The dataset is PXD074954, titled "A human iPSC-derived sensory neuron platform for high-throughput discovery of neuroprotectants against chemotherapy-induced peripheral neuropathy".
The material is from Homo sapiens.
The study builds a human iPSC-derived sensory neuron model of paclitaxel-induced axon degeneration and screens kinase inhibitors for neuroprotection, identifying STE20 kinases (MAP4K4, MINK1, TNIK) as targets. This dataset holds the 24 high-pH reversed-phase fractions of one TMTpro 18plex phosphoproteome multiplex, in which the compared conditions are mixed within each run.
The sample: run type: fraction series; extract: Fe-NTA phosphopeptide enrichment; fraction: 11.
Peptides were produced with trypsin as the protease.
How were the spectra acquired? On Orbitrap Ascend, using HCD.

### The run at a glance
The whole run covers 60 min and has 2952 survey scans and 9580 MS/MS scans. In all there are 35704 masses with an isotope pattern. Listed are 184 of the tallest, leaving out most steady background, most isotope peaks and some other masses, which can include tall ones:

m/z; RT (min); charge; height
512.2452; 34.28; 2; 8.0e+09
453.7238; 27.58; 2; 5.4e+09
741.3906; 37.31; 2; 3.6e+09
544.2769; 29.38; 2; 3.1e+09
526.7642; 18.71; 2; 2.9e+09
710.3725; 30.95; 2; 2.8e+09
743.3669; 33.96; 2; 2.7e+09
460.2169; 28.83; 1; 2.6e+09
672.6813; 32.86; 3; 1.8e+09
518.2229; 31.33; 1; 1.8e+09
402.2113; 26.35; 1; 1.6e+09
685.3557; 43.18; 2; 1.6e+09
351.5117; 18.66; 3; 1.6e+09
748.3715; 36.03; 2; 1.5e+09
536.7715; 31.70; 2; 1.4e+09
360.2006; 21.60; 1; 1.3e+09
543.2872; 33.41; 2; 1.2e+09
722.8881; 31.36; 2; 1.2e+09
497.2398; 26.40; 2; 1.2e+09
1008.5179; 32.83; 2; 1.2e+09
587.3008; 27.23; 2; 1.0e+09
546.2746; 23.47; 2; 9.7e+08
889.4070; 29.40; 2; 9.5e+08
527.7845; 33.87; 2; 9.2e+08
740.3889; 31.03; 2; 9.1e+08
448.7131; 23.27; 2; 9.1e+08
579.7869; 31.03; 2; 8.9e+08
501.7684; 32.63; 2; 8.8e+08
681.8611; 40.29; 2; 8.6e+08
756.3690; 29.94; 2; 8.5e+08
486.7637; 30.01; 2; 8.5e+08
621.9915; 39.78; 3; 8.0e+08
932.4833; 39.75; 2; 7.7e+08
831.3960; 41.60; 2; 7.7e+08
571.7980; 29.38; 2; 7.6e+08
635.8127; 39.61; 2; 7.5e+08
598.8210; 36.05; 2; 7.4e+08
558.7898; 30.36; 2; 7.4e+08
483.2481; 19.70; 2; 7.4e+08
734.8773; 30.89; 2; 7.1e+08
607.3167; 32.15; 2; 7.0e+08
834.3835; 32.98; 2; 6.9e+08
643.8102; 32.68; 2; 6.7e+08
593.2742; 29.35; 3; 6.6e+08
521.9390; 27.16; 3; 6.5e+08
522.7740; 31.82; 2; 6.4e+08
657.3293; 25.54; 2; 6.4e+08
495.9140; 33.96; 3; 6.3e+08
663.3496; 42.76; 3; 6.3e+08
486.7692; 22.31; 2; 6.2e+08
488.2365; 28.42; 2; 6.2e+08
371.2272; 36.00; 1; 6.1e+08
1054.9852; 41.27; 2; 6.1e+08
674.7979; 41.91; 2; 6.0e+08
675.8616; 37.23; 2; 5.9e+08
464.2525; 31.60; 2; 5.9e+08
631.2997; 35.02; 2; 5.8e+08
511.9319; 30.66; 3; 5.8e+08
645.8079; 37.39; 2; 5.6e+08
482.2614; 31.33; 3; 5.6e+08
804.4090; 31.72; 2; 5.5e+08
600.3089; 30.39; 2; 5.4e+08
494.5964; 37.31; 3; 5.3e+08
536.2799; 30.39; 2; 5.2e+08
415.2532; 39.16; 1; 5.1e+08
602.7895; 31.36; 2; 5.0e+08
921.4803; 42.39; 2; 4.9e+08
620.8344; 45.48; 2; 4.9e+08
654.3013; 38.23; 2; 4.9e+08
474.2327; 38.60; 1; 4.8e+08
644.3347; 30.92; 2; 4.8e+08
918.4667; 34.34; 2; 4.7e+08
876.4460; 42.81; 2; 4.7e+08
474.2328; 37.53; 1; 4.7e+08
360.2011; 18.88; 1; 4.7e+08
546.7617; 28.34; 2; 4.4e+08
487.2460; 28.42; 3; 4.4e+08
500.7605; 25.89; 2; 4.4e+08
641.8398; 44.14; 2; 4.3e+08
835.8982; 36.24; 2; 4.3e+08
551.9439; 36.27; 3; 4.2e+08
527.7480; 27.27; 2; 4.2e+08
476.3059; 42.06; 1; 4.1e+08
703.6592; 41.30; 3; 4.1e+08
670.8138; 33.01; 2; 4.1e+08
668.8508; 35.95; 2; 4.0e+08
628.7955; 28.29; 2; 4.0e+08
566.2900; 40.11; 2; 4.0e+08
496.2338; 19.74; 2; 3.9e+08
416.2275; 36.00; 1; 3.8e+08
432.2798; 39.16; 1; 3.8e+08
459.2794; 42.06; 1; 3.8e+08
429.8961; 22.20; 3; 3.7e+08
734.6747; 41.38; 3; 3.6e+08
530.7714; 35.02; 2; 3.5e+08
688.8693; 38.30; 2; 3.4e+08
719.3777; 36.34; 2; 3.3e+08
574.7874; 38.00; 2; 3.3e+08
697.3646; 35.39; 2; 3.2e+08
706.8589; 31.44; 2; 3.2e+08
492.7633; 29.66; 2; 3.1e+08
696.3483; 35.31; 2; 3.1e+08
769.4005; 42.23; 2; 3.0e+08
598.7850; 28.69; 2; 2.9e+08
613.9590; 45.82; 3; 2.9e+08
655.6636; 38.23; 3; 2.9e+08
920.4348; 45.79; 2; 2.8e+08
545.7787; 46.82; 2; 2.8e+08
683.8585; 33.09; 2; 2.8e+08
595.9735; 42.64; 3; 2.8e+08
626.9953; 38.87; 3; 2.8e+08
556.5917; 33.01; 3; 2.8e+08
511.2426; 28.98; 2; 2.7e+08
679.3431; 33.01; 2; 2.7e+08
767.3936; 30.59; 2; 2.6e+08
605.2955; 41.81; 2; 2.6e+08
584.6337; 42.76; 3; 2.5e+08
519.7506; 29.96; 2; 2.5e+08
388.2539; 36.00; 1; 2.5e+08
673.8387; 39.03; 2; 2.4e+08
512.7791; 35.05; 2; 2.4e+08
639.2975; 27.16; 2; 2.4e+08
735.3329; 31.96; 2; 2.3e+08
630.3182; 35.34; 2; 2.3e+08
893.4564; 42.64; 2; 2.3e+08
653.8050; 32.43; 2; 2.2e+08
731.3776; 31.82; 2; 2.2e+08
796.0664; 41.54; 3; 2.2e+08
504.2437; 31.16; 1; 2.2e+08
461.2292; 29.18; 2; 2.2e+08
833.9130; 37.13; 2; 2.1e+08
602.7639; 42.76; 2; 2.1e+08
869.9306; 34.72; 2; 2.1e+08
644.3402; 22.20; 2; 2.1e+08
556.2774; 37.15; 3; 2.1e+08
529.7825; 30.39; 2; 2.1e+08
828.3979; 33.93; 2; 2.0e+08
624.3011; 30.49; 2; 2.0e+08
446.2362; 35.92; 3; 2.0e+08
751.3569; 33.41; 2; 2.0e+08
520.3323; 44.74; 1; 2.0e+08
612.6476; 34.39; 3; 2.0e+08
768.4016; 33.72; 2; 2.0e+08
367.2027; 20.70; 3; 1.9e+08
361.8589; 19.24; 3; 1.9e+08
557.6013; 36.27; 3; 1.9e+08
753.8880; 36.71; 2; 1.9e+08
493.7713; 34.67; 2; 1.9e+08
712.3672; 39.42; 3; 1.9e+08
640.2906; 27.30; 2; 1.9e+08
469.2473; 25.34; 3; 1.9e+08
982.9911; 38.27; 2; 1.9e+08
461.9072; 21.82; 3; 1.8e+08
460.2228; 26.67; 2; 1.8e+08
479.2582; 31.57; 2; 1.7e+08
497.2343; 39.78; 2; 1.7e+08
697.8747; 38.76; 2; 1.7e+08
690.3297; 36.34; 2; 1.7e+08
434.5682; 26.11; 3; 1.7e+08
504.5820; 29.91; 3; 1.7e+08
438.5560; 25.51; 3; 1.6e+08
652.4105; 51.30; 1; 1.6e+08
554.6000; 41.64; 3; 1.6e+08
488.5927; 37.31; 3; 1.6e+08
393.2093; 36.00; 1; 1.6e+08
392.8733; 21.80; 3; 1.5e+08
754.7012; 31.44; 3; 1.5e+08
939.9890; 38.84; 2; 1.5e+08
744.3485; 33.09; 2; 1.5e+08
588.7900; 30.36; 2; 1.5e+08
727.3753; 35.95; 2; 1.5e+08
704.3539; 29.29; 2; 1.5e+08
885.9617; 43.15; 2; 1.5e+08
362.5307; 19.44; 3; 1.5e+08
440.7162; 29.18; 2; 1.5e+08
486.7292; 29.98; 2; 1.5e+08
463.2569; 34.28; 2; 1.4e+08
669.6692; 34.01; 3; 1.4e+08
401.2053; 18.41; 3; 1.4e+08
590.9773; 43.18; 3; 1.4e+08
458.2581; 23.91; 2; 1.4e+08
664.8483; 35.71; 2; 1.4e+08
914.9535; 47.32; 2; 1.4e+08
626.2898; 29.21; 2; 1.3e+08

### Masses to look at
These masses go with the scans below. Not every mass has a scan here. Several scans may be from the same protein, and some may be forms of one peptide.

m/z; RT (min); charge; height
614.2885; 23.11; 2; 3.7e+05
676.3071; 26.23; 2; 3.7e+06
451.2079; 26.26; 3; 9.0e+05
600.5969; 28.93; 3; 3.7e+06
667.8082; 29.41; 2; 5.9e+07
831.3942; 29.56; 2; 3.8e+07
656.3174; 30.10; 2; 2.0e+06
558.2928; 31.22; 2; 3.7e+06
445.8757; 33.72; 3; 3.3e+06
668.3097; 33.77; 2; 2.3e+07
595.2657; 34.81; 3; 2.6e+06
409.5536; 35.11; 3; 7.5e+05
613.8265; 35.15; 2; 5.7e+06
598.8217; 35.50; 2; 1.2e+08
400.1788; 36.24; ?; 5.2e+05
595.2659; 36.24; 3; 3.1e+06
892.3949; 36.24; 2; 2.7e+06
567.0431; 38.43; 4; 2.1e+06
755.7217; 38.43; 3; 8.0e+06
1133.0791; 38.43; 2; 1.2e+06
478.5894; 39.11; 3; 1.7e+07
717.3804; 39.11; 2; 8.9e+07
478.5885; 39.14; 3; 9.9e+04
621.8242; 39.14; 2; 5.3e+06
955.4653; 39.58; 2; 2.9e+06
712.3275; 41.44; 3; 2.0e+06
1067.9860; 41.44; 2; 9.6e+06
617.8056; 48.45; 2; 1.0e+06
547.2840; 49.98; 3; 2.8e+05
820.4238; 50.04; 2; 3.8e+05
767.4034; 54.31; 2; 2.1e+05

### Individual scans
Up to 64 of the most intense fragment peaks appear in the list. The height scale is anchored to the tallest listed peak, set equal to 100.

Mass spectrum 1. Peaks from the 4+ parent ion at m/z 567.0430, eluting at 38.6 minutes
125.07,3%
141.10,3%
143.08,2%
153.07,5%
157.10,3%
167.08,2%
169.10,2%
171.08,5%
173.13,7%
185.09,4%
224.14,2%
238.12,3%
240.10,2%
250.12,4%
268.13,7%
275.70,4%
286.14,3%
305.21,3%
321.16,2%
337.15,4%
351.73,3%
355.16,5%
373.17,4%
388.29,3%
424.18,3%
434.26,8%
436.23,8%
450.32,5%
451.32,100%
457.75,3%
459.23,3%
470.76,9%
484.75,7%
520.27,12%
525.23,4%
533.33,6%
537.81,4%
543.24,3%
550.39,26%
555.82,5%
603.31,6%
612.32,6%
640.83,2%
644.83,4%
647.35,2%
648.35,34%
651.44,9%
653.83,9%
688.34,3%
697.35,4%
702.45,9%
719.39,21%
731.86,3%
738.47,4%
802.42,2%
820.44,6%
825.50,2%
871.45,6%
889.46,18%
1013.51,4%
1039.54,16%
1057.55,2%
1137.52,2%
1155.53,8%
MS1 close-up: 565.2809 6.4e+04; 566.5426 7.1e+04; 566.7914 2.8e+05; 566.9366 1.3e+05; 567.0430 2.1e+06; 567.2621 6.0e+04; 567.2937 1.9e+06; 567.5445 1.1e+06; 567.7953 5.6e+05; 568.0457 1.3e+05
Likeliest peptide: (+304.21)-EVDATS(+79.97)PAPSTSSTVK(+304.21) [0.98]
Protein: Gamma-interferon-inducible protein 16 (IFI16, Q16666)
Matched peaks:
- y1, 451.32
- y2, 550.39
- y2^2, 275.70
- y3, 651.44
- y4, 738.47
- y5, 825.50
- y8^2, 555.82
- b1, 434.26
- b2, 533.33
- b3, 648.35
- b4, 719.39
- b5, 820.44
- b8, 1155.53
- b5-H2O, 802.42
- b6-H3PO4, 889.46
- b8-H3PO4, 1057.55
- b8-H2O, 1137.52
- int(PA-CO), 141.10
- int(PS-CO), 157.10
- int(PS-H2O), 167.08
- int(PA), 169.10
- int(PS), 185.09
- int(VDA), 286.14
- int(PSTS), 373.17
- whole tag, 305.21

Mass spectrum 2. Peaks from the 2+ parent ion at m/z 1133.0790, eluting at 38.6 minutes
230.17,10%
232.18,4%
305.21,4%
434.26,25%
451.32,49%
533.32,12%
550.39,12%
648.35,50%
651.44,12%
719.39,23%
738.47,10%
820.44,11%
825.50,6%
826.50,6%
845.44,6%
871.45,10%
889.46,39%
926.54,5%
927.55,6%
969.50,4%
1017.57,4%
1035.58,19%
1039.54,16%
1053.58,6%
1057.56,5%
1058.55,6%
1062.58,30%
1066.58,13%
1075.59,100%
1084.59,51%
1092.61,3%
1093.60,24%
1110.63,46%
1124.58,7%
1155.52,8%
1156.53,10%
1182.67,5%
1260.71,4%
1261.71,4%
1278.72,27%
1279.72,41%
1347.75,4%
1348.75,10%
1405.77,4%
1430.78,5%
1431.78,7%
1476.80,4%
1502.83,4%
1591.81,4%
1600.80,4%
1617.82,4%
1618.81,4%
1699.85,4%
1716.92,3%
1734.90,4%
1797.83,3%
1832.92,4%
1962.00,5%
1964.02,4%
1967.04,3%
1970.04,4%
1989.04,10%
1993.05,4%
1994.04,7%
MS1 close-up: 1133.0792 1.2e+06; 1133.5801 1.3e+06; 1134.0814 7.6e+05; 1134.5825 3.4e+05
Same neutral mass as scan 1, in a different charge state and at about the same time. The peaks in common include that scan's b4, b5, b8, y1, y2, y3, y4 and y5.
Likeliest peptide: (+304.21)-EVDATS(+79.97)PAPSTSSTVK(+304.21) [0.99]
Protein: Gamma-interferon-inducible protein 16 (IFI16, Q16666)
Matched peaks:
- y1, 451.32
- y2, 550.39
- y3, 651.44
- y4, 738.47
- y5, 825.50
- y6, 926.54
- y8, 1110.63
- y10, 1278.72
- b1, 434.26
- b2, 533.32
- b3, 648.35
- b4, 719.39
- b5, 820.44
- b8, 1155.52
- y8-H2O, 1092.61
- y8-NH3, 1093.60
- y10-H2O, 1260.71
- y11-H3PO4, 1347.75
- b6-H3PO4, 889.46
- b8-H3PO4, 1057.56
- whole tag, 305.21
- y5+i, 826.50
- y6+i, 927.55
- b8+i, 1156.53
- y10-H2O+i, 1261.71
- y10+i, 1279.72

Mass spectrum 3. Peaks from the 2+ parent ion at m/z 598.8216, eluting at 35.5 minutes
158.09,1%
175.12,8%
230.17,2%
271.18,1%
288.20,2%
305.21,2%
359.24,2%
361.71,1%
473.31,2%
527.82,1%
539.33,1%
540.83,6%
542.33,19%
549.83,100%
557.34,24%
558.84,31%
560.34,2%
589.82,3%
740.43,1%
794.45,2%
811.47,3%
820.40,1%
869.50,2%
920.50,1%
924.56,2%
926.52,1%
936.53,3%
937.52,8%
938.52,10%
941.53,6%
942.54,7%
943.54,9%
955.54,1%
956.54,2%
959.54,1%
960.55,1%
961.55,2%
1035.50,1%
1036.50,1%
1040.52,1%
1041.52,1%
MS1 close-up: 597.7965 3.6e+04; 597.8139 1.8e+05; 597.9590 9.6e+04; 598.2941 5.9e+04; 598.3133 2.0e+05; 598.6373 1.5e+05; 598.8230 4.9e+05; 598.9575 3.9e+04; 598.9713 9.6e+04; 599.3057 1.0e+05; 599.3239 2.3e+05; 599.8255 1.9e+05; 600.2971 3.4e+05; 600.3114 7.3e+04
Likeliest peptide: (+304.21)-PAS(+79.97)PTAIR [0.99]
Protein: Plakophilin-4 (PKP4, Q99569)
Matched peaks:
- y1, 175.12
- y2, 288.20
- y3, 359.24
- y5, 557.34
- b2, 473.31
- y1-NH3, 158.09
- y2-NH3, 271.18
- y5-H2O, 539.33
- b3-H3PO4, 542.33
- b5-H3PO4, 740.43
- b5-H2O, 820.40
- b6-H3PO4, 811.47
- b7-H3PO4, 924.56
- prec-H3PO4^2, 549.83
- prec-H2O^2, 589.82
- whole tag, 305.21

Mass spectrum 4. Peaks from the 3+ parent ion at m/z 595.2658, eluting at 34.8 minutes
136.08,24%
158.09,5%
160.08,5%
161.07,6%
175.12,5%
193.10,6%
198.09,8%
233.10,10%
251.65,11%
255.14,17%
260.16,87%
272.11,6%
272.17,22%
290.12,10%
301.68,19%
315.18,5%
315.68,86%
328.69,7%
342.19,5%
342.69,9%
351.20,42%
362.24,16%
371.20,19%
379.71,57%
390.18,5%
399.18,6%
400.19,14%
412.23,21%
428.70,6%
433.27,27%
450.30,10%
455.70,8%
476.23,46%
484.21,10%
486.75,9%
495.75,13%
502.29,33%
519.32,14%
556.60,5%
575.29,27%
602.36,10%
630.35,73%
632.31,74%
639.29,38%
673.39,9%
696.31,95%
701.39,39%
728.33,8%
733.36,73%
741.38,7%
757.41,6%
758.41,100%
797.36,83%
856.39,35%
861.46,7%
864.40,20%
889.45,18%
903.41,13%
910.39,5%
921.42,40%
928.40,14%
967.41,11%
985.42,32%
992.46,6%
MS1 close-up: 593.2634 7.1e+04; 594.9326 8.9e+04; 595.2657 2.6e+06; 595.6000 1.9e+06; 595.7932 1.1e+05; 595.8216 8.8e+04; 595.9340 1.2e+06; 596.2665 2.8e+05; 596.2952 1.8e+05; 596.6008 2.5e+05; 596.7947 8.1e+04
Likeliest peptide: (+304.21)-GAS(+79.97)QAGMTGYGM(+15.99)PR [0.99]
Protein: Transgelin-2 (TAGLN2, P37802) (or a close relative)
Matched peaks:
- y1, 175.12
- y2, 272.17
- y4, 476.23
- y5, 639.29
- y6, 696.31
- y7, 797.36
- y7^2, 399.18
- y8, 928.40
- y9, 985.42
- b1, 362.24
- b2, 433.27
- b4, 728.33
- b6, 856.39
- y1-NH3, 158.09
- y2-NH3, 255.14
- y4-CH4SO, 412.23
- y5-CH4SO, 575.29
- y6-CH4SO, 632.31
- y7-CH4SO, 733.36
- y7-H2O^2, 390.18
- y8-CH4SO, 864.40
- y8-H2O, 910.39
- y8-H2O^2, 455.70
- y9-CH4SO, 921.42
- y9-H2O, 967.41
- y9-H2O^2, 484.21
- y10-CH4SO, 992.46
- b3-H3PO4, 502.29
- b4-H3PO4, 630.35
- b5-H3PO4, 701.39
- b6-H3PO4, 758.41
- b7-H3PO4, 889.45
- int(MT), 233.10
- int(GMT-H2O), 272.11
- int(GMT), 290.12
- Imm-Y, 136.08

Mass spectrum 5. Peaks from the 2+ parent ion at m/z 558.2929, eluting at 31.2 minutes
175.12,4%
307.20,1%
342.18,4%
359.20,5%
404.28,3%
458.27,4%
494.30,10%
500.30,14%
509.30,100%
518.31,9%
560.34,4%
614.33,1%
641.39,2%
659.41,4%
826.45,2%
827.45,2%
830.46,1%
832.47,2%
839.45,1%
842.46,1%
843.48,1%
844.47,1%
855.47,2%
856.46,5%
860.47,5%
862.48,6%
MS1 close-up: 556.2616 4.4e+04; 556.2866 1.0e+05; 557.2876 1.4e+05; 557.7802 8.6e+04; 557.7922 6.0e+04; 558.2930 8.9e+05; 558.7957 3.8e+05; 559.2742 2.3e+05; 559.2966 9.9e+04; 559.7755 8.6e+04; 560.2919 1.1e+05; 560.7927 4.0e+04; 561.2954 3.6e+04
Likeliest peptide: (+304.21)-VSS(+79.97)VPSR [0.50]; else (+304.21)-VS(+79.97)SVPSR [0.50]
Protein: Plakophilin-4 (PKP4, Q99569)
Matched peaks for the leading candidate:
- y1, 175.12
- y3, 359.20
- y4, 458.27
- b1, 404.28
- y3-NH3, 342.18
- y6-H3PO4, 614.33
- b3-H3PO4, 560.34
- b4-H3PO4, 659.41
- b6-H3PO4, 843.48
- prec-H3PO4^2, 509.30

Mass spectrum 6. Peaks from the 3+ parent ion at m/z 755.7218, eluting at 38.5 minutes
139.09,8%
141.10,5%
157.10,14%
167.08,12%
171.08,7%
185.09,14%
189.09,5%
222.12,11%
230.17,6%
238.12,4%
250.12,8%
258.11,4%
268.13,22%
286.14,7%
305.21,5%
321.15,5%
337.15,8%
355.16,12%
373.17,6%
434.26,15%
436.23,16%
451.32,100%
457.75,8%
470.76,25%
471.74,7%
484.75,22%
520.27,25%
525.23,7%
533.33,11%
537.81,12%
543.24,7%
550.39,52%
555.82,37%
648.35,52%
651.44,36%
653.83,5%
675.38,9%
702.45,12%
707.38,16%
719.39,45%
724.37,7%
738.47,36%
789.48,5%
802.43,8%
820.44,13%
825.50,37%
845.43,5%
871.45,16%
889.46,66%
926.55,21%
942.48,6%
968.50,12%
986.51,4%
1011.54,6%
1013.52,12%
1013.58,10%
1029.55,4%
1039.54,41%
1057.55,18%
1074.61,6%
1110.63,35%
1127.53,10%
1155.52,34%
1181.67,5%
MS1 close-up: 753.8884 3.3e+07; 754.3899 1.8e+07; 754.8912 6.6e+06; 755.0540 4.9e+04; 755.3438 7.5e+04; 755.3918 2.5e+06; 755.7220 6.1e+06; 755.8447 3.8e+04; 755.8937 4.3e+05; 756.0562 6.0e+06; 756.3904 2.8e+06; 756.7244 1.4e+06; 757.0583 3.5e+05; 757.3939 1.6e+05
Same neutral mass as scan 2, in a different charge state and at about the same time. Shared peaks include scan 2's b8, y1, y2, y3, y4, y5, y6 and y8.
Likeliest peptide: (+304.21)-EVDATS(+79.97)PAPSTSSTVK(+304.21) [0.99]
Protein: Gamma-interferon-inducible protein 16 (IFI16, Q16666)
Matched peaks:
- y1, 451.32
- y2, 550.39
- y3, 651.44
- y4, 738.47
- y5, 825.50
- y6, 926.55
- y7, 1013.58
- y8, 1110.63
- y8^2, 555.82
- y9, 1181.67
- b1, 434.26
- b2, 533.33
- b3, 648.35
- b4, 719.39
- b5, 820.44
- b8, 1155.52
- b5-H2O, 802.43
- b6-H3PO4, 889.46
- b7-H3PO4, 986.51
- b8-H3PO4, 1057.55
- a8, 1127.53
- int(PS-CO), 157.10
- int(PS-H2O), 167.08
- int(ST-H2O), 171.08
- int(PS), 185.09
- int(ST), 189.09
- int(VDA), 286.14
- int(PSTS), 373.17
- whole tag, 305.21

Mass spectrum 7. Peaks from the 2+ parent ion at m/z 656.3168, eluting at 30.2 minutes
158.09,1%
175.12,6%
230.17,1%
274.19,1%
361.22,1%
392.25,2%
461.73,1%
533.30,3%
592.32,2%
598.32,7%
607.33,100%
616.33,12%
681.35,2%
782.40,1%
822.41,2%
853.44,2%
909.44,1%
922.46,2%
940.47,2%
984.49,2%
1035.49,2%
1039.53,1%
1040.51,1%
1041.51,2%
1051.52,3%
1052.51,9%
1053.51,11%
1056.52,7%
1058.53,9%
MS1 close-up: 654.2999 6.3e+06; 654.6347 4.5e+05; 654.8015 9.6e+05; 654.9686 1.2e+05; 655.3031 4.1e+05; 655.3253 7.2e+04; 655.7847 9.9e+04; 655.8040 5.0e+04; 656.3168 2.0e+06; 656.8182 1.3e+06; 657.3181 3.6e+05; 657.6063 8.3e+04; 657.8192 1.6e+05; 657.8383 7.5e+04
Likeliest peptide: (+304.21)-SYGS(+79.97)TASVR [0.98]
Protein: LysM and putative peptidoglycan-binding domain-containing protein 2 (LYSMD2, Q8IV50)
Matched peaks:
- y1, 175.12
- y2, 274.19
- y3, 361.22
- y5, 533.30
- b1, 392.25
- y1-NH3, 158.09
- y8-H3PO4, 822.41
- b4-H3PO4, 681.35
- b5-H3PO4, 782.40
- b6-H3PO4, 853.44
- b7-H3PO4, 940.47
- b8-H3PO4, 1039.53
- prec-H3PO4^2, 607.33

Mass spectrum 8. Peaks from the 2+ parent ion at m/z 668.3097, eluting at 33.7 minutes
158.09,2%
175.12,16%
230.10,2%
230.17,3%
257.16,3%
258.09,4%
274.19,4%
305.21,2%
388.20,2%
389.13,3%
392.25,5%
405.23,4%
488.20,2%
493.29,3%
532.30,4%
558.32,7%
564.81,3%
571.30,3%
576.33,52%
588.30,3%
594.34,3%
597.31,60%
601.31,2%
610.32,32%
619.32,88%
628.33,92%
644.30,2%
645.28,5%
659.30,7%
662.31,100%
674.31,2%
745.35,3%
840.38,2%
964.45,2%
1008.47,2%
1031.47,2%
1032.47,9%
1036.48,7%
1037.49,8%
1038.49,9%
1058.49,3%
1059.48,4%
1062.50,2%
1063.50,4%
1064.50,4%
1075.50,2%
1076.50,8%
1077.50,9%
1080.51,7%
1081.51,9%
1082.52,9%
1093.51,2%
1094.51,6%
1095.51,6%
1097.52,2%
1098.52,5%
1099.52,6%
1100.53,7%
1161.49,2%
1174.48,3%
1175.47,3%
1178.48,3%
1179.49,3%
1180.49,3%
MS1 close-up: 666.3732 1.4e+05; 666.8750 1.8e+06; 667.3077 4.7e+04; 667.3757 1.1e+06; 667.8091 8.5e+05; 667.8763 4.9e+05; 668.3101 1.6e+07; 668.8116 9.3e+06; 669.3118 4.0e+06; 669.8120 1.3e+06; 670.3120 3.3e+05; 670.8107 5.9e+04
Likeliest peptide: (+304.21)-STT(+79.97)PC(+57.02)MVR [0.99]
Protein: Zinc fingers and homeoboxes protein 2 (ZHX2, Q9Y6X8)
Matched peaks:
- y1, 175.12
- y2, 274.19
- y3, 405.23
- y5, 662.31
- b1, 392.25
- b2, 493.29
- b3, 674.31
- b7, 1161.49
- y1-NH3, 158.09
- y2-NH3, 257.16
- y3-NH3, 388.20
- y5-NH3, 645.28
- y6-H3PO4, 745.35
- b3-H3PO4, 576.33
- b6-H3PO4, 964.45
- prec-H3PO4^2, 619.32
- prec-H2O^2, 659.30
- int(PC(+57.02)-CO), 230.10
- int(PC(+57.02)), 258.09
- int(PC(+57.02)M), 389.13
- int(PC(+57.02)MV), 488.20
- whole tag, 305.21

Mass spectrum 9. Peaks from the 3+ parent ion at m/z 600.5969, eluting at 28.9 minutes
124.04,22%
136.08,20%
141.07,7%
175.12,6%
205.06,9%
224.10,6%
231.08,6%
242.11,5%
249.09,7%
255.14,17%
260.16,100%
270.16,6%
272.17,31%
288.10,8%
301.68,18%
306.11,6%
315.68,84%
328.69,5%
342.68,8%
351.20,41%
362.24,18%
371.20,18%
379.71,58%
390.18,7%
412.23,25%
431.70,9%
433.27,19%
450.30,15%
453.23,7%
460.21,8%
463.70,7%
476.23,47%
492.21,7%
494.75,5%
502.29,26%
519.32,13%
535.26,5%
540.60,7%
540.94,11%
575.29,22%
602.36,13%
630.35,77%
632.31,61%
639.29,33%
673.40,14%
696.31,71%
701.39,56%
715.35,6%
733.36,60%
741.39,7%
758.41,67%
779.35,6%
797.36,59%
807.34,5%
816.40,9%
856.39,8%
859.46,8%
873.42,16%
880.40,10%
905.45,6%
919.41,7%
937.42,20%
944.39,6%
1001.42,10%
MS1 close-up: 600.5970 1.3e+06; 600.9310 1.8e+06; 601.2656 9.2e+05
Relative to scan 4, this peptide measures about 15.99 Da heavier. Recurring here: that scan's b2, b6, y1, y2, y4, y5, y6 and y7. Moved by the same mass: that scan's y8 to 944.39, y9 to 1001.42.
Likeliest peptide: (+304.21)-GAS(+79.97)QAGM(+15.99)TGYGM(+15.99)PR [0.99]
Protein: Transgelin-2 (TAGLN2, P37802) (or a close relative)
Matched peaks:
- y1, 175.12
- y2, 272.17
- y4, 476.23
- y5, 639.29
- y6, 696.31
- y7, 797.36
- y8, 944.39
- y9, 1001.42
- b1, 362.24
- b2, 433.27
- b6, 856.39
- y2-NH3, 255.14
- y4-CH4SO, 412.23
- y5-CH4SO, 575.29
- y6-CH4SO, 632.31
- y7-CH4SO, 733.36
- y7-H2O, 779.35
- y7-H2O^2, 390.18
- y8-CH4SO, 880.40
- y8-H2O^2, 463.70
- y9-CH4SO, 937.42
- y9-H2O^2, 492.21
- b3-H3PO4, 502.29
- b4-H3PO4, 630.35
- b5-H3PO4, 701.39
- b6-H3PO4, 758.41
- b7-H3PO4, 905.45
- int(GM(+15.99)), 205.06
- int(M(+15.99)T-H2O), 231.08
- int(M(+15.99)T), 249.09
- int(GM(+15.99)T-H2O), 288.10
- int(GM(+15.99)T), 306.11
- Imm-Y, 136.08

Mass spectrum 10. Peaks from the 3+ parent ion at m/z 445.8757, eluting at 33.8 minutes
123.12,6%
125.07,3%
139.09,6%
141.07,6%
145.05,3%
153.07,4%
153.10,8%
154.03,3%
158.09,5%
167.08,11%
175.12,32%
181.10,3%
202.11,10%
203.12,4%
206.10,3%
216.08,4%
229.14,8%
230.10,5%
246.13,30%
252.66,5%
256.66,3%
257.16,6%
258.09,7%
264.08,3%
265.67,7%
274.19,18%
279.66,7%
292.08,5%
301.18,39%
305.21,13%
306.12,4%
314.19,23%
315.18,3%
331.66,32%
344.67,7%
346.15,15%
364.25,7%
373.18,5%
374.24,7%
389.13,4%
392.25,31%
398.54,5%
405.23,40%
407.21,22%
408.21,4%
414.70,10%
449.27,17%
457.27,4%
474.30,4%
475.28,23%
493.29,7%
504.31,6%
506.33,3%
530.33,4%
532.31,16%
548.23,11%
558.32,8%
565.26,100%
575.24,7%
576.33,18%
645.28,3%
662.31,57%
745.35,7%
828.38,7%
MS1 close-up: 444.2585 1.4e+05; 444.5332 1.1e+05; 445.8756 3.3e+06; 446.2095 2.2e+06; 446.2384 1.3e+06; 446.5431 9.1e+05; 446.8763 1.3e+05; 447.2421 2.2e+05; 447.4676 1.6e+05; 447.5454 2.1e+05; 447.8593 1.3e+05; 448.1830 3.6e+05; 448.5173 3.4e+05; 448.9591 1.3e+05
Same neutral mass as scan 8, in a different charge state and at about the same time. Shared peaks include scan 8's b1, b2, y1, y2, y3 and y5.
Likeliest peptide: (+304.21)-STT(+79.97)PC(+57.02)MVR [0.99]
Protein: Zinc fingers and homeoboxes protein 2 (ZHX2, Q9Y6X8)
Matched peaks:
- y1, 175.12
- y2, 274.19
- y3, 405.23
- y4, 565.26
- y5, 662.31
- y5^2, 331.66
- b1, 392.25
- b2, 493.29
- y1-NH3, 158.09
- y2-NH3, 257.16
- y4-NH3, 548.23
- y5-NH3, 645.28
- y6-H3PO4, 745.35
- y6-H3PO4^2, 373.18
- b2-H2O, 475.28
- b3-H3PO4, 576.33
- a1, 364.25
- int(PC(+57.02)-CO), 230.10
- int(PC(+57.02)), 258.09
- int(C(+57.02)M-CO), 264.08
- int(C(+57.02)M), 292.08
- int(PC(+57.02)M), 389.13
- whole tag, 305.21

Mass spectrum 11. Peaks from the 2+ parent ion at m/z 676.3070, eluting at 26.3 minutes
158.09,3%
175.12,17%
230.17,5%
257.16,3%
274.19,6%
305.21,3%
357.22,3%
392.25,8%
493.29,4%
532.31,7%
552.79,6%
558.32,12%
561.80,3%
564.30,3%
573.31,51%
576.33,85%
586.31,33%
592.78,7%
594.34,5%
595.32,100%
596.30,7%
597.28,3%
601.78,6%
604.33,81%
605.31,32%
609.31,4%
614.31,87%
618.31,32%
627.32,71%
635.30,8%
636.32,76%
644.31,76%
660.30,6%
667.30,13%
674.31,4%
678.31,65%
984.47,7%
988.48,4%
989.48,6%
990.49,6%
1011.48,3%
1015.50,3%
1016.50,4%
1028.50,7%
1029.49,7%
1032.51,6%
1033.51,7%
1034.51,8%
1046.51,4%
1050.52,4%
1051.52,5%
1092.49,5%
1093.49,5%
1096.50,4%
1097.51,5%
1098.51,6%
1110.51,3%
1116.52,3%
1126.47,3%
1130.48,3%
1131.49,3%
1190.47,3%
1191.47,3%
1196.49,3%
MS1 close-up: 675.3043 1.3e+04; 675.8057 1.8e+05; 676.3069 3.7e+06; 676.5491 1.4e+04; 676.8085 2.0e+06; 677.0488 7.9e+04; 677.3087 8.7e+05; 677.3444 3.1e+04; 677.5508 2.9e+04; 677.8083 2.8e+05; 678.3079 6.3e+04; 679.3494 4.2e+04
Compared with scan 10, this peptide measures about 15.99 Da heavier. The peaks in common include scan 10's b1, b2, y1 and y2. Moved by the same mass: that scan's y5 to 678.31.
Likeliest peptide: (+304.21)-STT(+79.97)PC(+57.02)M(+15.99)VR [0.99]
Protein: Zinc fingers and homeoboxes protein 2 (ZHX2, Q9Y6X8)
Matched peaks:
- y1, 175.12
- y2, 274.19
- y5, 678.31
- b1, 392.25
- b2, 493.29
- b3, 674.31
- y1-NH3, 158.09
- y2-NH3, 257.16
- y3-CH4SO, 357.22
- y5-CH4SO, 614.31
- b3-H3PO4, 576.33
- prec-H3PO4^2, 627.32
- prec-CH4SO^2, 644.31
- prec-H2O^2, 667.30
- whole tag, 305.21

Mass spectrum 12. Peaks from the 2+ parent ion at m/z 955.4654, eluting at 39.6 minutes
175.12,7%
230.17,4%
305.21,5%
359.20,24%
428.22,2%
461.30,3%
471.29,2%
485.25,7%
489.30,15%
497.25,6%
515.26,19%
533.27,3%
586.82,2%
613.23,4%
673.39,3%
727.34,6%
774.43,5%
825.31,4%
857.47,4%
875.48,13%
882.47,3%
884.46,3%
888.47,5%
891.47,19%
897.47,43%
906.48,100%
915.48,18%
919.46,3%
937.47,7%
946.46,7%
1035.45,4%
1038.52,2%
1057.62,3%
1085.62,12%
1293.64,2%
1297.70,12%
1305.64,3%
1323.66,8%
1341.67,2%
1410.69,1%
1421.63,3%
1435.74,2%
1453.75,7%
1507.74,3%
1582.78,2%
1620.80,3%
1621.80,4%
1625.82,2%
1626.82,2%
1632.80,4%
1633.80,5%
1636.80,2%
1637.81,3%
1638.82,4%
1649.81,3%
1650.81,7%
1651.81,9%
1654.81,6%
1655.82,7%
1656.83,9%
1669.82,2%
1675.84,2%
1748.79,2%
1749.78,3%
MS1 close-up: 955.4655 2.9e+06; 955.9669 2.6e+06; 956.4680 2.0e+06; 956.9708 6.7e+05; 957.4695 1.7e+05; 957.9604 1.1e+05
Likeliest peptide: (+304.21)-PSPSTTPLPDSS(+79.97)PSR [0.95]
Protein: NHS-like protein 1 (NHSL1, Q5SYE7)
Matched peaks:
- y1, 175.12
- y3, 359.20
- y5, 613.23
- y7, 825.31
- y9, 1035.45
- y13, 1421.63
- b2, 489.30
- b4, 673.39
- b5, 774.43
- b6, 875.48
- b8, 1085.62
- b10, 1297.70
- y4-H3PO4, 428.22
- y5-H3PO4, 515.26
- y7-H3PO4, 727.34
- y9-H3PO4, 937.47
- y10-H3PO4, 1038.52
- y13-H3PO4, 1323.66
- y14-H3PO4, 1410.69
- b2-H2O, 471.29
- b6-H2O, 857.47
- b12-H3PO4, 1453.75
- a2, 461.30
- a8, 1057.62
- prec-H3PO4^2, 906.48
- prec-H2O^2, 946.46
- whole tag, 305.21

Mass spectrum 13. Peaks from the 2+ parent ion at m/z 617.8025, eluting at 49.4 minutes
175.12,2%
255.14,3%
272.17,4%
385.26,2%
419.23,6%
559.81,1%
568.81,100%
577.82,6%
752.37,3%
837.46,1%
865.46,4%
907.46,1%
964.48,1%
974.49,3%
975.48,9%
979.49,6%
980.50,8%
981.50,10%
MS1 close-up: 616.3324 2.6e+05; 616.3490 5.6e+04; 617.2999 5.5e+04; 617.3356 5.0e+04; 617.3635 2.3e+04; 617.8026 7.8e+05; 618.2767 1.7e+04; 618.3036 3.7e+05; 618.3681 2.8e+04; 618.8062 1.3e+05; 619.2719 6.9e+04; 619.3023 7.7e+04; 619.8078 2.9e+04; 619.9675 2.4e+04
Likeliest peptide: (+304.21)-GC(+57.02)FT(+79.97)LPR [0.98]
Protein: Segment polarity protein dishevelled homolog DVL-3 (DVL3, Q92997)
Matched peaks:
- y1, 175.12
- y2, 272.17
- y3, 385.26
- y2-NH3, 255.14
- b4-H3PO4, 752.37
- b5-H3PO4, 865.46
- prec-H3PO4^2, 568.81

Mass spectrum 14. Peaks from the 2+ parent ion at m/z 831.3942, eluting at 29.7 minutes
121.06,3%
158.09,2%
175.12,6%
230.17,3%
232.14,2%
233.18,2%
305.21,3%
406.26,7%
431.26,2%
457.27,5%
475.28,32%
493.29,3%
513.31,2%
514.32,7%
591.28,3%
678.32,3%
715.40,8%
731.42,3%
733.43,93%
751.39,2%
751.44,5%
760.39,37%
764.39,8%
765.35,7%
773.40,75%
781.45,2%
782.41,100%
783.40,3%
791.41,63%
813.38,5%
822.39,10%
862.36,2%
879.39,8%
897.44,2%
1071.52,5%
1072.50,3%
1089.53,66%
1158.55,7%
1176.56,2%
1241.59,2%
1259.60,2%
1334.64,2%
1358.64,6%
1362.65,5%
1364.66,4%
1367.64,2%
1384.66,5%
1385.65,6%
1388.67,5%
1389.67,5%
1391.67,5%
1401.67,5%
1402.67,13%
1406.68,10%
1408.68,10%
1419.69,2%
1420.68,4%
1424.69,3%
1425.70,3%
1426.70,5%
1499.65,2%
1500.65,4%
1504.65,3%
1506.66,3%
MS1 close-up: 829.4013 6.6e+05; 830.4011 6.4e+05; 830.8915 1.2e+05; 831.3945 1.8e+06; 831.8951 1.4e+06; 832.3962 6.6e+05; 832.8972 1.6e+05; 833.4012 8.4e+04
Likeliest peptide: (+304.21)-TS(+79.97)PLNSSGSSQGR [0.98]
Protein: Poly(A) polymerase alpha (PAPOLA, P51003)
Matched peaks:
- y1, 175.12
- y2, 232.14
- y6, 591.28
- y7, 678.32
- y8, 765.35
- y9, 879.39
- y11, 1089.53
- b1, 406.26
- b4, 783.40
- b5, 897.44
- y1-NH3, 158.09
- y9-NH3, 862.36
- y11-NH3, 1072.50
- y12-H3PO4, 1158.55
- b2-H3PO4, 475.28
- prec-H3PO4^2, 782.41
- prec-H2O^2, 822.39
- whole tag, 305.21

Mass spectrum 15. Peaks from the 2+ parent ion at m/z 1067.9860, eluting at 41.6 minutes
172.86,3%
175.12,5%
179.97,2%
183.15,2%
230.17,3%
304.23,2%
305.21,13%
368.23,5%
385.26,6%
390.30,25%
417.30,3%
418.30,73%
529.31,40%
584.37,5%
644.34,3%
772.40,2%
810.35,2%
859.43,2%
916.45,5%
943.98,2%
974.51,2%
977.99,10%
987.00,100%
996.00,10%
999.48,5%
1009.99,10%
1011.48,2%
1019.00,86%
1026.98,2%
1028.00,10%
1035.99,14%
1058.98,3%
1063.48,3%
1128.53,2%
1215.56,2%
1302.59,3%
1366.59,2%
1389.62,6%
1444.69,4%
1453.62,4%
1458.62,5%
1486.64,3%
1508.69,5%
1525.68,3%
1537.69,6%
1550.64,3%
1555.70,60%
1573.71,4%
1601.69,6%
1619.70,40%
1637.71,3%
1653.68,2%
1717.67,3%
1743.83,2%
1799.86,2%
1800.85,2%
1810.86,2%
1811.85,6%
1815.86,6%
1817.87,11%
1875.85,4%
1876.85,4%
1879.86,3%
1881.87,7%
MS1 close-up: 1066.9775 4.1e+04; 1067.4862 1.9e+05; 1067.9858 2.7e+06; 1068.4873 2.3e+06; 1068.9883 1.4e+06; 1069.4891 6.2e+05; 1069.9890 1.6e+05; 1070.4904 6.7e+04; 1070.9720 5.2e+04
Likeliest peptide: (+304.21)-LPS(+79.97)SSSEM(+15.99)GSQDGSPLR [0.95]
Protein: Glutathione hydrolase 7 (GGT7, Q9UJ14)
Matched peaks:
- y1, 175.12
- y3, 385.26
- y5, 529.31
- y6, 644.34
- y7, 772.40
- y8, 859.43
- y9, 916.45
- y10, 1063.48
- y13, 1366.59
- y14, 1453.62
- y16, 1717.67
- b1, 418.30
- y3-NH3, 368.23
- y10-CH4SO, 999.48
- y11-CH4SO, 1128.53
- y12-CH4SO, 1215.56
- y13-CH4SO, 1302.59
- y14-CH4SO, 1389.62
- y16-H3PO4, 1619.70
- y16-CH4SO, 1653.68
- y16-H3PO4^2, 810.35
- b3-H3PO4, 584.37
- b7-H3PO4, 974.51
- b12-H3PO4, 1508.69
- a1, 390.30
- prec-H3PO4^2, 1019.00
- prec-CH4SO^2, 1035.99
- prec-H2O^2, 1058.98
- whole tag, 305.21

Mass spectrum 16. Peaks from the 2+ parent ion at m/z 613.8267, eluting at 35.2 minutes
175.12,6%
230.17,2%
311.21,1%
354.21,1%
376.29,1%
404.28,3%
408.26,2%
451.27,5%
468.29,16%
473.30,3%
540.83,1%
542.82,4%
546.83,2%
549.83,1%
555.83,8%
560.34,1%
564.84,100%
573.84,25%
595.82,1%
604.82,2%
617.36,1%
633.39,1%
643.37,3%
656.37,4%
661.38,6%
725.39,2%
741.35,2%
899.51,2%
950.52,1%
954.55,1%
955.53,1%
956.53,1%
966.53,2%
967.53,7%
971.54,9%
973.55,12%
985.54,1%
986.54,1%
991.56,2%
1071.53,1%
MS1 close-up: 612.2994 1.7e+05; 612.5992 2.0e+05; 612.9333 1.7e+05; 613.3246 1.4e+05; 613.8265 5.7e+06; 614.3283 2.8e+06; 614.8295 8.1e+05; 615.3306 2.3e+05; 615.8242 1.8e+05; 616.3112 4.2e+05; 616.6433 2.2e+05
Likeliest peptide: (+304.21)-VS(+79.97)STPPVR [0.95]
Protein: Pecanex-like protein 3 (PCNX3, Q9H6A9)
Matched peaks:
- y1, 175.12
- y4, 468.29
- y6, 656.37
- b1, 404.28
- y3-NH3, 354.21
- y4-NH3, 451.27
- y7-H3PO4, 725.39
- b2-H3PO4, 473.30
- b3-H3PO4, 560.34
- b4-H3PO4, 661.38
- b4-H2O, 741.35
- b7-H3PO4, 954.55
- a1, 376.29
- prec-H3PO4^2, 564.84
- prec-H2O^2, 604.82

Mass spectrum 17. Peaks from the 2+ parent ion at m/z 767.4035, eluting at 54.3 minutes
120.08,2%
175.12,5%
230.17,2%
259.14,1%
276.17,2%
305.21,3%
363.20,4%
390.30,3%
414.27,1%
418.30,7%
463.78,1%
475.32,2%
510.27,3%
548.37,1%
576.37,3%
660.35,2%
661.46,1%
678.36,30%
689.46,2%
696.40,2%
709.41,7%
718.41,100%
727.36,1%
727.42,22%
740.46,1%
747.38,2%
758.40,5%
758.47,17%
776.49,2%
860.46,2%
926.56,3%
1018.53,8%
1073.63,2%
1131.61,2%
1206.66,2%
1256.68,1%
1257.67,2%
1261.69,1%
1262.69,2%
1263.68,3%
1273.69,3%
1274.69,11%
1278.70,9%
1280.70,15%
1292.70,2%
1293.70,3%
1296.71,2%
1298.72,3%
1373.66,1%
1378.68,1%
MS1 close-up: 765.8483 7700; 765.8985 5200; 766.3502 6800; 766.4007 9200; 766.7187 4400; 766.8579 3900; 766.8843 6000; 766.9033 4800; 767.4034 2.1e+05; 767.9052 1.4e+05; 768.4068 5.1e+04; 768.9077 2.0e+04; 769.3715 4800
Likeliest peptide: (+304.21)-LGTLS(+79.97)PAFSTR [0.99]
Protein: Staphylococcal nuclease domain-containing protein 1 (SND1, Q7KZF4)
Matched peaks:
- y1, 175.12
- y2, 276.17
- y3, 363.20
- y4, 510.27
- y6, 678.36
- b1, 418.30
- b2, 475.32
- b3, 576.37
- b4, 689.46
- y2-NH3, 259.14
- y6-H2O, 660.35
- y7-H3PO4, 747.38
- y8-H3PO4, 860.46
- y10-H3PO4, 1018.53
- b5-H3PO4, 758.47
- b7-H3PO4, 926.56
- b8-H3PO4, 1073.63
- a1, 390.30
- a3, 548.37
- a4, 661.46
- prec-H3PO4^2, 718.41
- prec-H2O^2, 758.40
- Imm-F, 120.08
- whole tag, 305.21

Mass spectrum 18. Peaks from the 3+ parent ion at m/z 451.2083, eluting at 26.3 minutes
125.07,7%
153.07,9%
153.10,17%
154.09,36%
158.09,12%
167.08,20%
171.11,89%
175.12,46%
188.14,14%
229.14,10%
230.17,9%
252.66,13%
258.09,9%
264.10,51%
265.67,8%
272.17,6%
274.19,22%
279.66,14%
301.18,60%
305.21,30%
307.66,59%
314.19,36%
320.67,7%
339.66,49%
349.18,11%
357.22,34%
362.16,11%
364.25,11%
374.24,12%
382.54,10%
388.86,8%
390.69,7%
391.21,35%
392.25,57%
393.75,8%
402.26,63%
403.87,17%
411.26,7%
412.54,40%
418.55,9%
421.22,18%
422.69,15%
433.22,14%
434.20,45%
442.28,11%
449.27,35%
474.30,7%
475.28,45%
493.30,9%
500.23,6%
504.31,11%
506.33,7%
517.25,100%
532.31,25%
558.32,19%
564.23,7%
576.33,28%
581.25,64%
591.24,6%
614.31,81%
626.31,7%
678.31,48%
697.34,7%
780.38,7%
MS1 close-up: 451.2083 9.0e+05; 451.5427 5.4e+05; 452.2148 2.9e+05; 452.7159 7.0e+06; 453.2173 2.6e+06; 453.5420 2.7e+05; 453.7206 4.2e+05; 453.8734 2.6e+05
The same neutral mass as scan 11, at another charge and at about the same time. Shared peaks include that scan's b1, b2, y1, y2 and y5.
Likeliest peptide: (+304.21)-STT(+79.97)PC(+57.02)M(+15.99)VR [0.90]; else (+304.21)-ST(+79.97)TPC(+57.02)M(+15.99)VR [0.05]
Protein: Zinc fingers and homeoboxes protein 2 (ZHX2, Q9Y6X8)
Matched peaks for the leading candidate:
- y1, 175.12
- y2, 274.19
- y3, 421.22
- y4, 581.25
- y5, 678.31
- y5^2, 339.66
- b1, 392.25
- b2, 493.30
- y1-NH3, 158.09
- y3-CH4SO, 357.22
- y4-CH4SO, 517.25
- y4-NH3, 564.23
- y5-CH4SO, 614.31
- y5-CH4SO^2, 307.66
- b2-H2O, 475.28
- b3-H3PO4, 576.33
- a1, 364.25
- prec-H3PO4^3, 418.55
- whole tag, 305.21

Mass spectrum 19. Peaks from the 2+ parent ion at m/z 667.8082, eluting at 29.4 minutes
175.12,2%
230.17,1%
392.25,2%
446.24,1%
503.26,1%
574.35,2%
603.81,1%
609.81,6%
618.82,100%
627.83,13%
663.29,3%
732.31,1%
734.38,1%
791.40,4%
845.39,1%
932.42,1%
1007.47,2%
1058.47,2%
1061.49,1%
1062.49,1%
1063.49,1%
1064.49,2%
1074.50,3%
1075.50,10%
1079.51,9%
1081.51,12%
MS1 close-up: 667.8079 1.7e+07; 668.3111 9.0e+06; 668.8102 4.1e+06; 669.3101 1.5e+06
Likeliest peptide: (+304.21)-SIS(+79.97)C(+57.02)GPSSR [0.99]
Protein: Isoform 2 of Myomegalin (PDE4DIP, Q5VU43-2) (or a close relative)
Matched peaks:
- y1, 175.12
- y4, 446.24
- y5, 503.26
- y6, 663.29
- b1, 392.25
- y7-H3PO4, 732.31
- y8-H3PO4, 845.39
- b3-H3PO4, 574.35
- b4-H3PO4, 734.38
- b5-H3PO4, 791.40
- prec-H3PO4^2, 618.82

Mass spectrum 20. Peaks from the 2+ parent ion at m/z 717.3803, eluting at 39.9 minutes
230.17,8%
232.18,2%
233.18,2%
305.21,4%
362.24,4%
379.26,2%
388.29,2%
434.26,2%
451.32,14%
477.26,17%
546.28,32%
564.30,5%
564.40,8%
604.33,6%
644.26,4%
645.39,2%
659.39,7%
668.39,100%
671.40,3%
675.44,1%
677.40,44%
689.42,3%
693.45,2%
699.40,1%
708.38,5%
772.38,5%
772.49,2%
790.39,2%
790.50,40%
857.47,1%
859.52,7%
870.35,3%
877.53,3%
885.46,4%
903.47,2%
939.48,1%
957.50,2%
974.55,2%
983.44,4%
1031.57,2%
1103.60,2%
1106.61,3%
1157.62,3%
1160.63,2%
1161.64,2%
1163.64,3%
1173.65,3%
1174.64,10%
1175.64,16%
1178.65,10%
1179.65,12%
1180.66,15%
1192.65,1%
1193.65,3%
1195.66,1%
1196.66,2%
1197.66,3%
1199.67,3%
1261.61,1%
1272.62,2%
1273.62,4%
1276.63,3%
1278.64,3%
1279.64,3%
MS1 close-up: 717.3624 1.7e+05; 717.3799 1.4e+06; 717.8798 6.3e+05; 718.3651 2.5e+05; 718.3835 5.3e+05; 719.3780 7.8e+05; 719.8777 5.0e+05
Likeliest peptide: (+304.21)-GDS(+79.97)PELK(+304.21) [0.90]
Matched peaks:
- y1, 451.32
- y2, 564.40
- y3, 693.45
- y4, 790.50
- y5, 957.50
- b1, 362.24
- b2, 477.26
- b3, 644.26
- b5, 870.35
- b6, 983.44
- y3-H2O, 675.44
- y4-H2O, 772.49
- y5-H3PO4, 859.52
- y5-H2O, 939.48
- y6-H3PO4, 974.55
- b3-H3PO4, 546.28
- b5-H3PO4, 772.38
- b6-H3PO4, 885.46
- prec-H3PO4^2, 668.39
- prec-H2O^2, 708.38
- whole tag, 305.21

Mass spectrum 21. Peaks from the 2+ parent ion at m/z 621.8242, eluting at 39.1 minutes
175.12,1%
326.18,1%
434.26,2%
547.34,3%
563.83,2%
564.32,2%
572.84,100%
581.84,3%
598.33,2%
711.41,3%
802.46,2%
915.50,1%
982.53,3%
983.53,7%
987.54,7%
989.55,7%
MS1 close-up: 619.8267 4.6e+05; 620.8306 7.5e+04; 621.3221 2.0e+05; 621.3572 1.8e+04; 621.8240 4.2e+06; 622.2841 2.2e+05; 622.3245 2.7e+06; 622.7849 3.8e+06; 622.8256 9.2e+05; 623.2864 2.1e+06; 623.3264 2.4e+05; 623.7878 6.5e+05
Likeliest peptide: (+304.21)-ELPSAVS(+79.97)R [0.95]
Protein: Dynamin-1-like protein (DNM1L, O00429)
Matched peaks:
- y1, 175.12
- b1, 434.26
- b2, 547.34
- b5, 802.46
- y6-H3PO4, 598.33
- y7-H3PO4, 711.41
- prec-H3PO4^2, 572.84

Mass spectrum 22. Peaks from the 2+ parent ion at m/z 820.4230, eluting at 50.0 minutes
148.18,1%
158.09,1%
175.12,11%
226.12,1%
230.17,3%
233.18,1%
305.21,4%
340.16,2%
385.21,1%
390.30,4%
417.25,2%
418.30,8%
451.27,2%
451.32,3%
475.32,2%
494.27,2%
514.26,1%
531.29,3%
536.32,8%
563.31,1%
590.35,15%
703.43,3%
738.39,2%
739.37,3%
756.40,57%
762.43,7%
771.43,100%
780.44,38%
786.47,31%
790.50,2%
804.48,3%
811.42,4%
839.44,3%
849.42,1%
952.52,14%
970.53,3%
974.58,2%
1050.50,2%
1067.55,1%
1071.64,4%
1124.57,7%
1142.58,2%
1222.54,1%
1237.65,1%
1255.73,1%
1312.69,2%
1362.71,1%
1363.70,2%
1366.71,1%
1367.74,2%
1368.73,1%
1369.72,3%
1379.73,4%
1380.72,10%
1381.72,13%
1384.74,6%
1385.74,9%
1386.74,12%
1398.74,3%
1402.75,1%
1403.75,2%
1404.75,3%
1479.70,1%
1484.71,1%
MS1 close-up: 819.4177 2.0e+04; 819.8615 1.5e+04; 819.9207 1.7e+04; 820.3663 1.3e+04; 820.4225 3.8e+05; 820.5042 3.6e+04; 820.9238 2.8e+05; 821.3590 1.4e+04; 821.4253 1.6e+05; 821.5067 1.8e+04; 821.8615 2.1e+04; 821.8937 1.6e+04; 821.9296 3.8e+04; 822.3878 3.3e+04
Likeliest peptide: (+304.21)-IGDLT(+79.97)PQNLER [0.99]
Protein: Zinc finger protein 292 (ZNF292, O60281)
Matched peaks:
- y1, 175.12
- y3, 417.25
- y4, 531.29
- y6, 756.40
- y8, 1050.50
- y10, 1222.54
- b1, 418.30
- b2, 475.32
- b3, 590.35
- b4, 703.43
- y1-NH3, 158.09
- y4-NH3, 514.26
- y6-H2O, 738.39
- y6-NH3, 739.37
- y7-H3PO4, 839.44
- y8-H3PO4, 952.52
- y9-H3PO4, 1067.55
- y10-H3PO4, 1124.57
- b5-H3PO4, 786.47
- b10-H3PO4, 1367.74
- a1, 390.30
- prec-H3PO4^2, 771.43
- prec-H2O^2, 811.42
- int(PQ), 226.12
- int(PQN), 340.16
- whole tag, 305.21

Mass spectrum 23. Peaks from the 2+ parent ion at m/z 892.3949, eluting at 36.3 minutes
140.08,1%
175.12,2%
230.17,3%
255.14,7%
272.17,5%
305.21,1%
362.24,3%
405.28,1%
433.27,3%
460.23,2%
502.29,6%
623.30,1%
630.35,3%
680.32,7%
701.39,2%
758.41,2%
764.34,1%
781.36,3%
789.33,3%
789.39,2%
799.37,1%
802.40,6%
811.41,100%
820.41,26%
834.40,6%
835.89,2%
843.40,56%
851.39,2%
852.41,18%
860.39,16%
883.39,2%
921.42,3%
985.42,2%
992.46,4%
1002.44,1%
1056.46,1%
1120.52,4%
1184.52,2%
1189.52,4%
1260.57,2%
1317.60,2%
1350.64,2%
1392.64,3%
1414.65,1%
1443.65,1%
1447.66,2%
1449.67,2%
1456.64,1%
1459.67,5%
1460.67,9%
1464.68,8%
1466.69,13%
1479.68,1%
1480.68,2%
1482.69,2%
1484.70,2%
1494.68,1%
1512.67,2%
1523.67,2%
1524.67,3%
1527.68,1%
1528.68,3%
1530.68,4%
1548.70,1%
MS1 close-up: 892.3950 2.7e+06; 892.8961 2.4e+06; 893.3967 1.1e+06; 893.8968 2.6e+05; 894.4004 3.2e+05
The same neutral mass as scan 4, in a different charge state. A modification may sit on another residue here, which would move the fragments between the two sites. Recurring here: that scan's b1, b2, y1, y2 and y9.
Likeliest peptide: (+304.21)-GAS(+79.97)QAGM(+15.99)TGYGMPR [0.99]
Protein: Transgelin-2 (TAGLN2, P37802) (or a close relative)
Matched peaks:
- y1, 175.12
- y2, 272.17
- y4, 460.23
- y5, 623.30
- y6, 680.32
- y7, 781.36
- y9, 985.42
- y10, 1056.46
- y11, 1184.52
- b1, 362.24
- b2, 433.27
- b5, 799.37
- y2-NH3, 255.14
- y7-NH3, 764.34
- y9-CH4SO, 921.42
- y10-CH4SO, 992.46
- y11-CH4SO, 1120.52
- b3-H3PO4, 502.29
- b4-H3PO4, 630.35
- b5-H3PO4, 701.39
- b6-H3PO4, 758.41
- b12-H3PO4, 1414.65
- a2, 405.28
- prec-H3PO4^2, 843.40
- prec-CH4SO^2, 860.39
- prec-H2O^2, 883.39
- whole tag, 305.21

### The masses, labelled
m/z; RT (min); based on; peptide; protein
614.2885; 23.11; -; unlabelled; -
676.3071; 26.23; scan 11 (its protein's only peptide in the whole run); (+304.21)-STT(+79.97)PC(+57.02)M(+15.99)VR; ZHX2 (rests on one peptide)
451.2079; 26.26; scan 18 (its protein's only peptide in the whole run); (+304.21)-STT(+79.97)PC(+57.02)M(+15.99)VR (site uncertain); ZHX2 (rests on one peptide)
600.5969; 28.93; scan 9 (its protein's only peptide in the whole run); (+304.21)-GAS(+79.97)QAGM(+15.99)TGYGM(+15.99)PR; TAGLN2 (or a close relative) (rests on one peptide)
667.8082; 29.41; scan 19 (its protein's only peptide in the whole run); (+304.21)-SIS(+79.97)C(+57.02)GPSSR; PDE4DIP (or a close relative) (rests on one peptide)
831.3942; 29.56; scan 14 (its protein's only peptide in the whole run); (+304.21)-TS(+79.97)PLNSSGSSQGR; PAPOLA (rests on one peptide)
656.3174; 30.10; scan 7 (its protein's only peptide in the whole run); (+304.21)-SYGS(+79.97)TASVR; LYSMD2 (rests on one peptide)
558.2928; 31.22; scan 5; (+304.21)-VSS(+79.97)VPSR (site uncertain); PKP4
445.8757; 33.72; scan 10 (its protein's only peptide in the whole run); (+304.21)-STT(+79.97)PC(+57.02)MVR; ZHX2 (rests on one peptide)
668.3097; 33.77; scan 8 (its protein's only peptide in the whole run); (+304.21)-STT(+79.97)PC(+57.02)MVR; ZHX2 (rests on one peptide)
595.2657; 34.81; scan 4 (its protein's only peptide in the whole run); (+304.21)-GAS(+79.97)QAGMTGYGM(+15.99)PR; TAGLN2 (or a close relative) (rests on one peptide)
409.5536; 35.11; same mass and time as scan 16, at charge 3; (+304.21)-VS(+79.97)STPPVR; PCNX3
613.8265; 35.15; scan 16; (+304.21)-VS(+79.97)STPPVR; PCNX3
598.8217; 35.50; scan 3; (+304.21)-PAS(+79.97)PTAIR; PKP4
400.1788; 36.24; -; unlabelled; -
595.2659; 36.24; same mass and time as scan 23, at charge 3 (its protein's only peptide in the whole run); (+304.21)-GAS(+79.97)QAGM(+15.99)TGYGMPR; TAGLN2 (or a close relative) (rests on one peptide)
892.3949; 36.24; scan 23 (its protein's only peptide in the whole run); (+304.21)-GAS(+79.97)QAGM(+15.99)TGYGMPR; TAGLN2 (or a close relative) (rests on one peptide)
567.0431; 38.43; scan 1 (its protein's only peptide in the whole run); (+304.21)-EVDATS(+79.97)PAPSTSSTVK(+304.21); IFI16 (rests on one peptide)
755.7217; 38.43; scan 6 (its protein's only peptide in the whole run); (+304.21)-EVDATS(+79.97)PAPSTSSTVK(+304.21); IFI16 (rests on one peptide)
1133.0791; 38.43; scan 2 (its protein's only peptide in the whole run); (+304.21)-EVDATS(+79.97)PAPSTSSTVK(+304.21); IFI16 (rests on one peptide)
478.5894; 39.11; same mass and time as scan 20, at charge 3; (+304.21)-GDS(+79.97)PELK(+304.21); -
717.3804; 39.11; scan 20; (+304.21)-GDS(+79.97)PELK(+304.21); -
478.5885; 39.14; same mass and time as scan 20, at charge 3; (+304.21)-GDS(+79.97)PELK(+304.21); -
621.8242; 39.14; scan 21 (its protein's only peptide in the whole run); (+304.21)-ELPSAVS(+79.97)R; DNM1L (rests on one peptide)
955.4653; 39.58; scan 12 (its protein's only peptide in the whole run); (+304.21)-PSPSTTPLPDSS(+79.97)PSR; NHSL1 (rests on one peptide)
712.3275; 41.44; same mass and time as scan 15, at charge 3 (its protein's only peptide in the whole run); (+304.21)-LPS(+79.97)SSSEM(+15.99)GSQDGSPLR; GGT7 (rests on one peptide)
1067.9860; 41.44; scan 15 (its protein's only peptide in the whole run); (+304.21)-LPS(+79.97)SSSEM(+15.99)GSQDGSPLR; GGT7 (rests on one peptide)
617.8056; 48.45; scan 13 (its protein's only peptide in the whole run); (+304.21)-GC(+57.02)FT(+79.97)LPR; DVL3 (rests on one peptide)
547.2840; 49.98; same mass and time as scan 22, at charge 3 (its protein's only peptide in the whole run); (+304.21)-IGDLT(+79.97)PQNLER; ZNF292 (rests on one peptide)
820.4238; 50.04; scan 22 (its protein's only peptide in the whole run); (+304.21)-IGDLT(+79.97)PQNLER; ZNF292 (rests on one peptide)
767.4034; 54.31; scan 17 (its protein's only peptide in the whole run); (+304.21)-LGTLS(+79.97)PAFSTR; SND1 (rests on one peptide)

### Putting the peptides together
- Scans 3 and 5: 2 peptides of Plakophilin-4 (PKP4, Q99569). These scans cover residues 212-218 and 279-286 of its 1192 residues.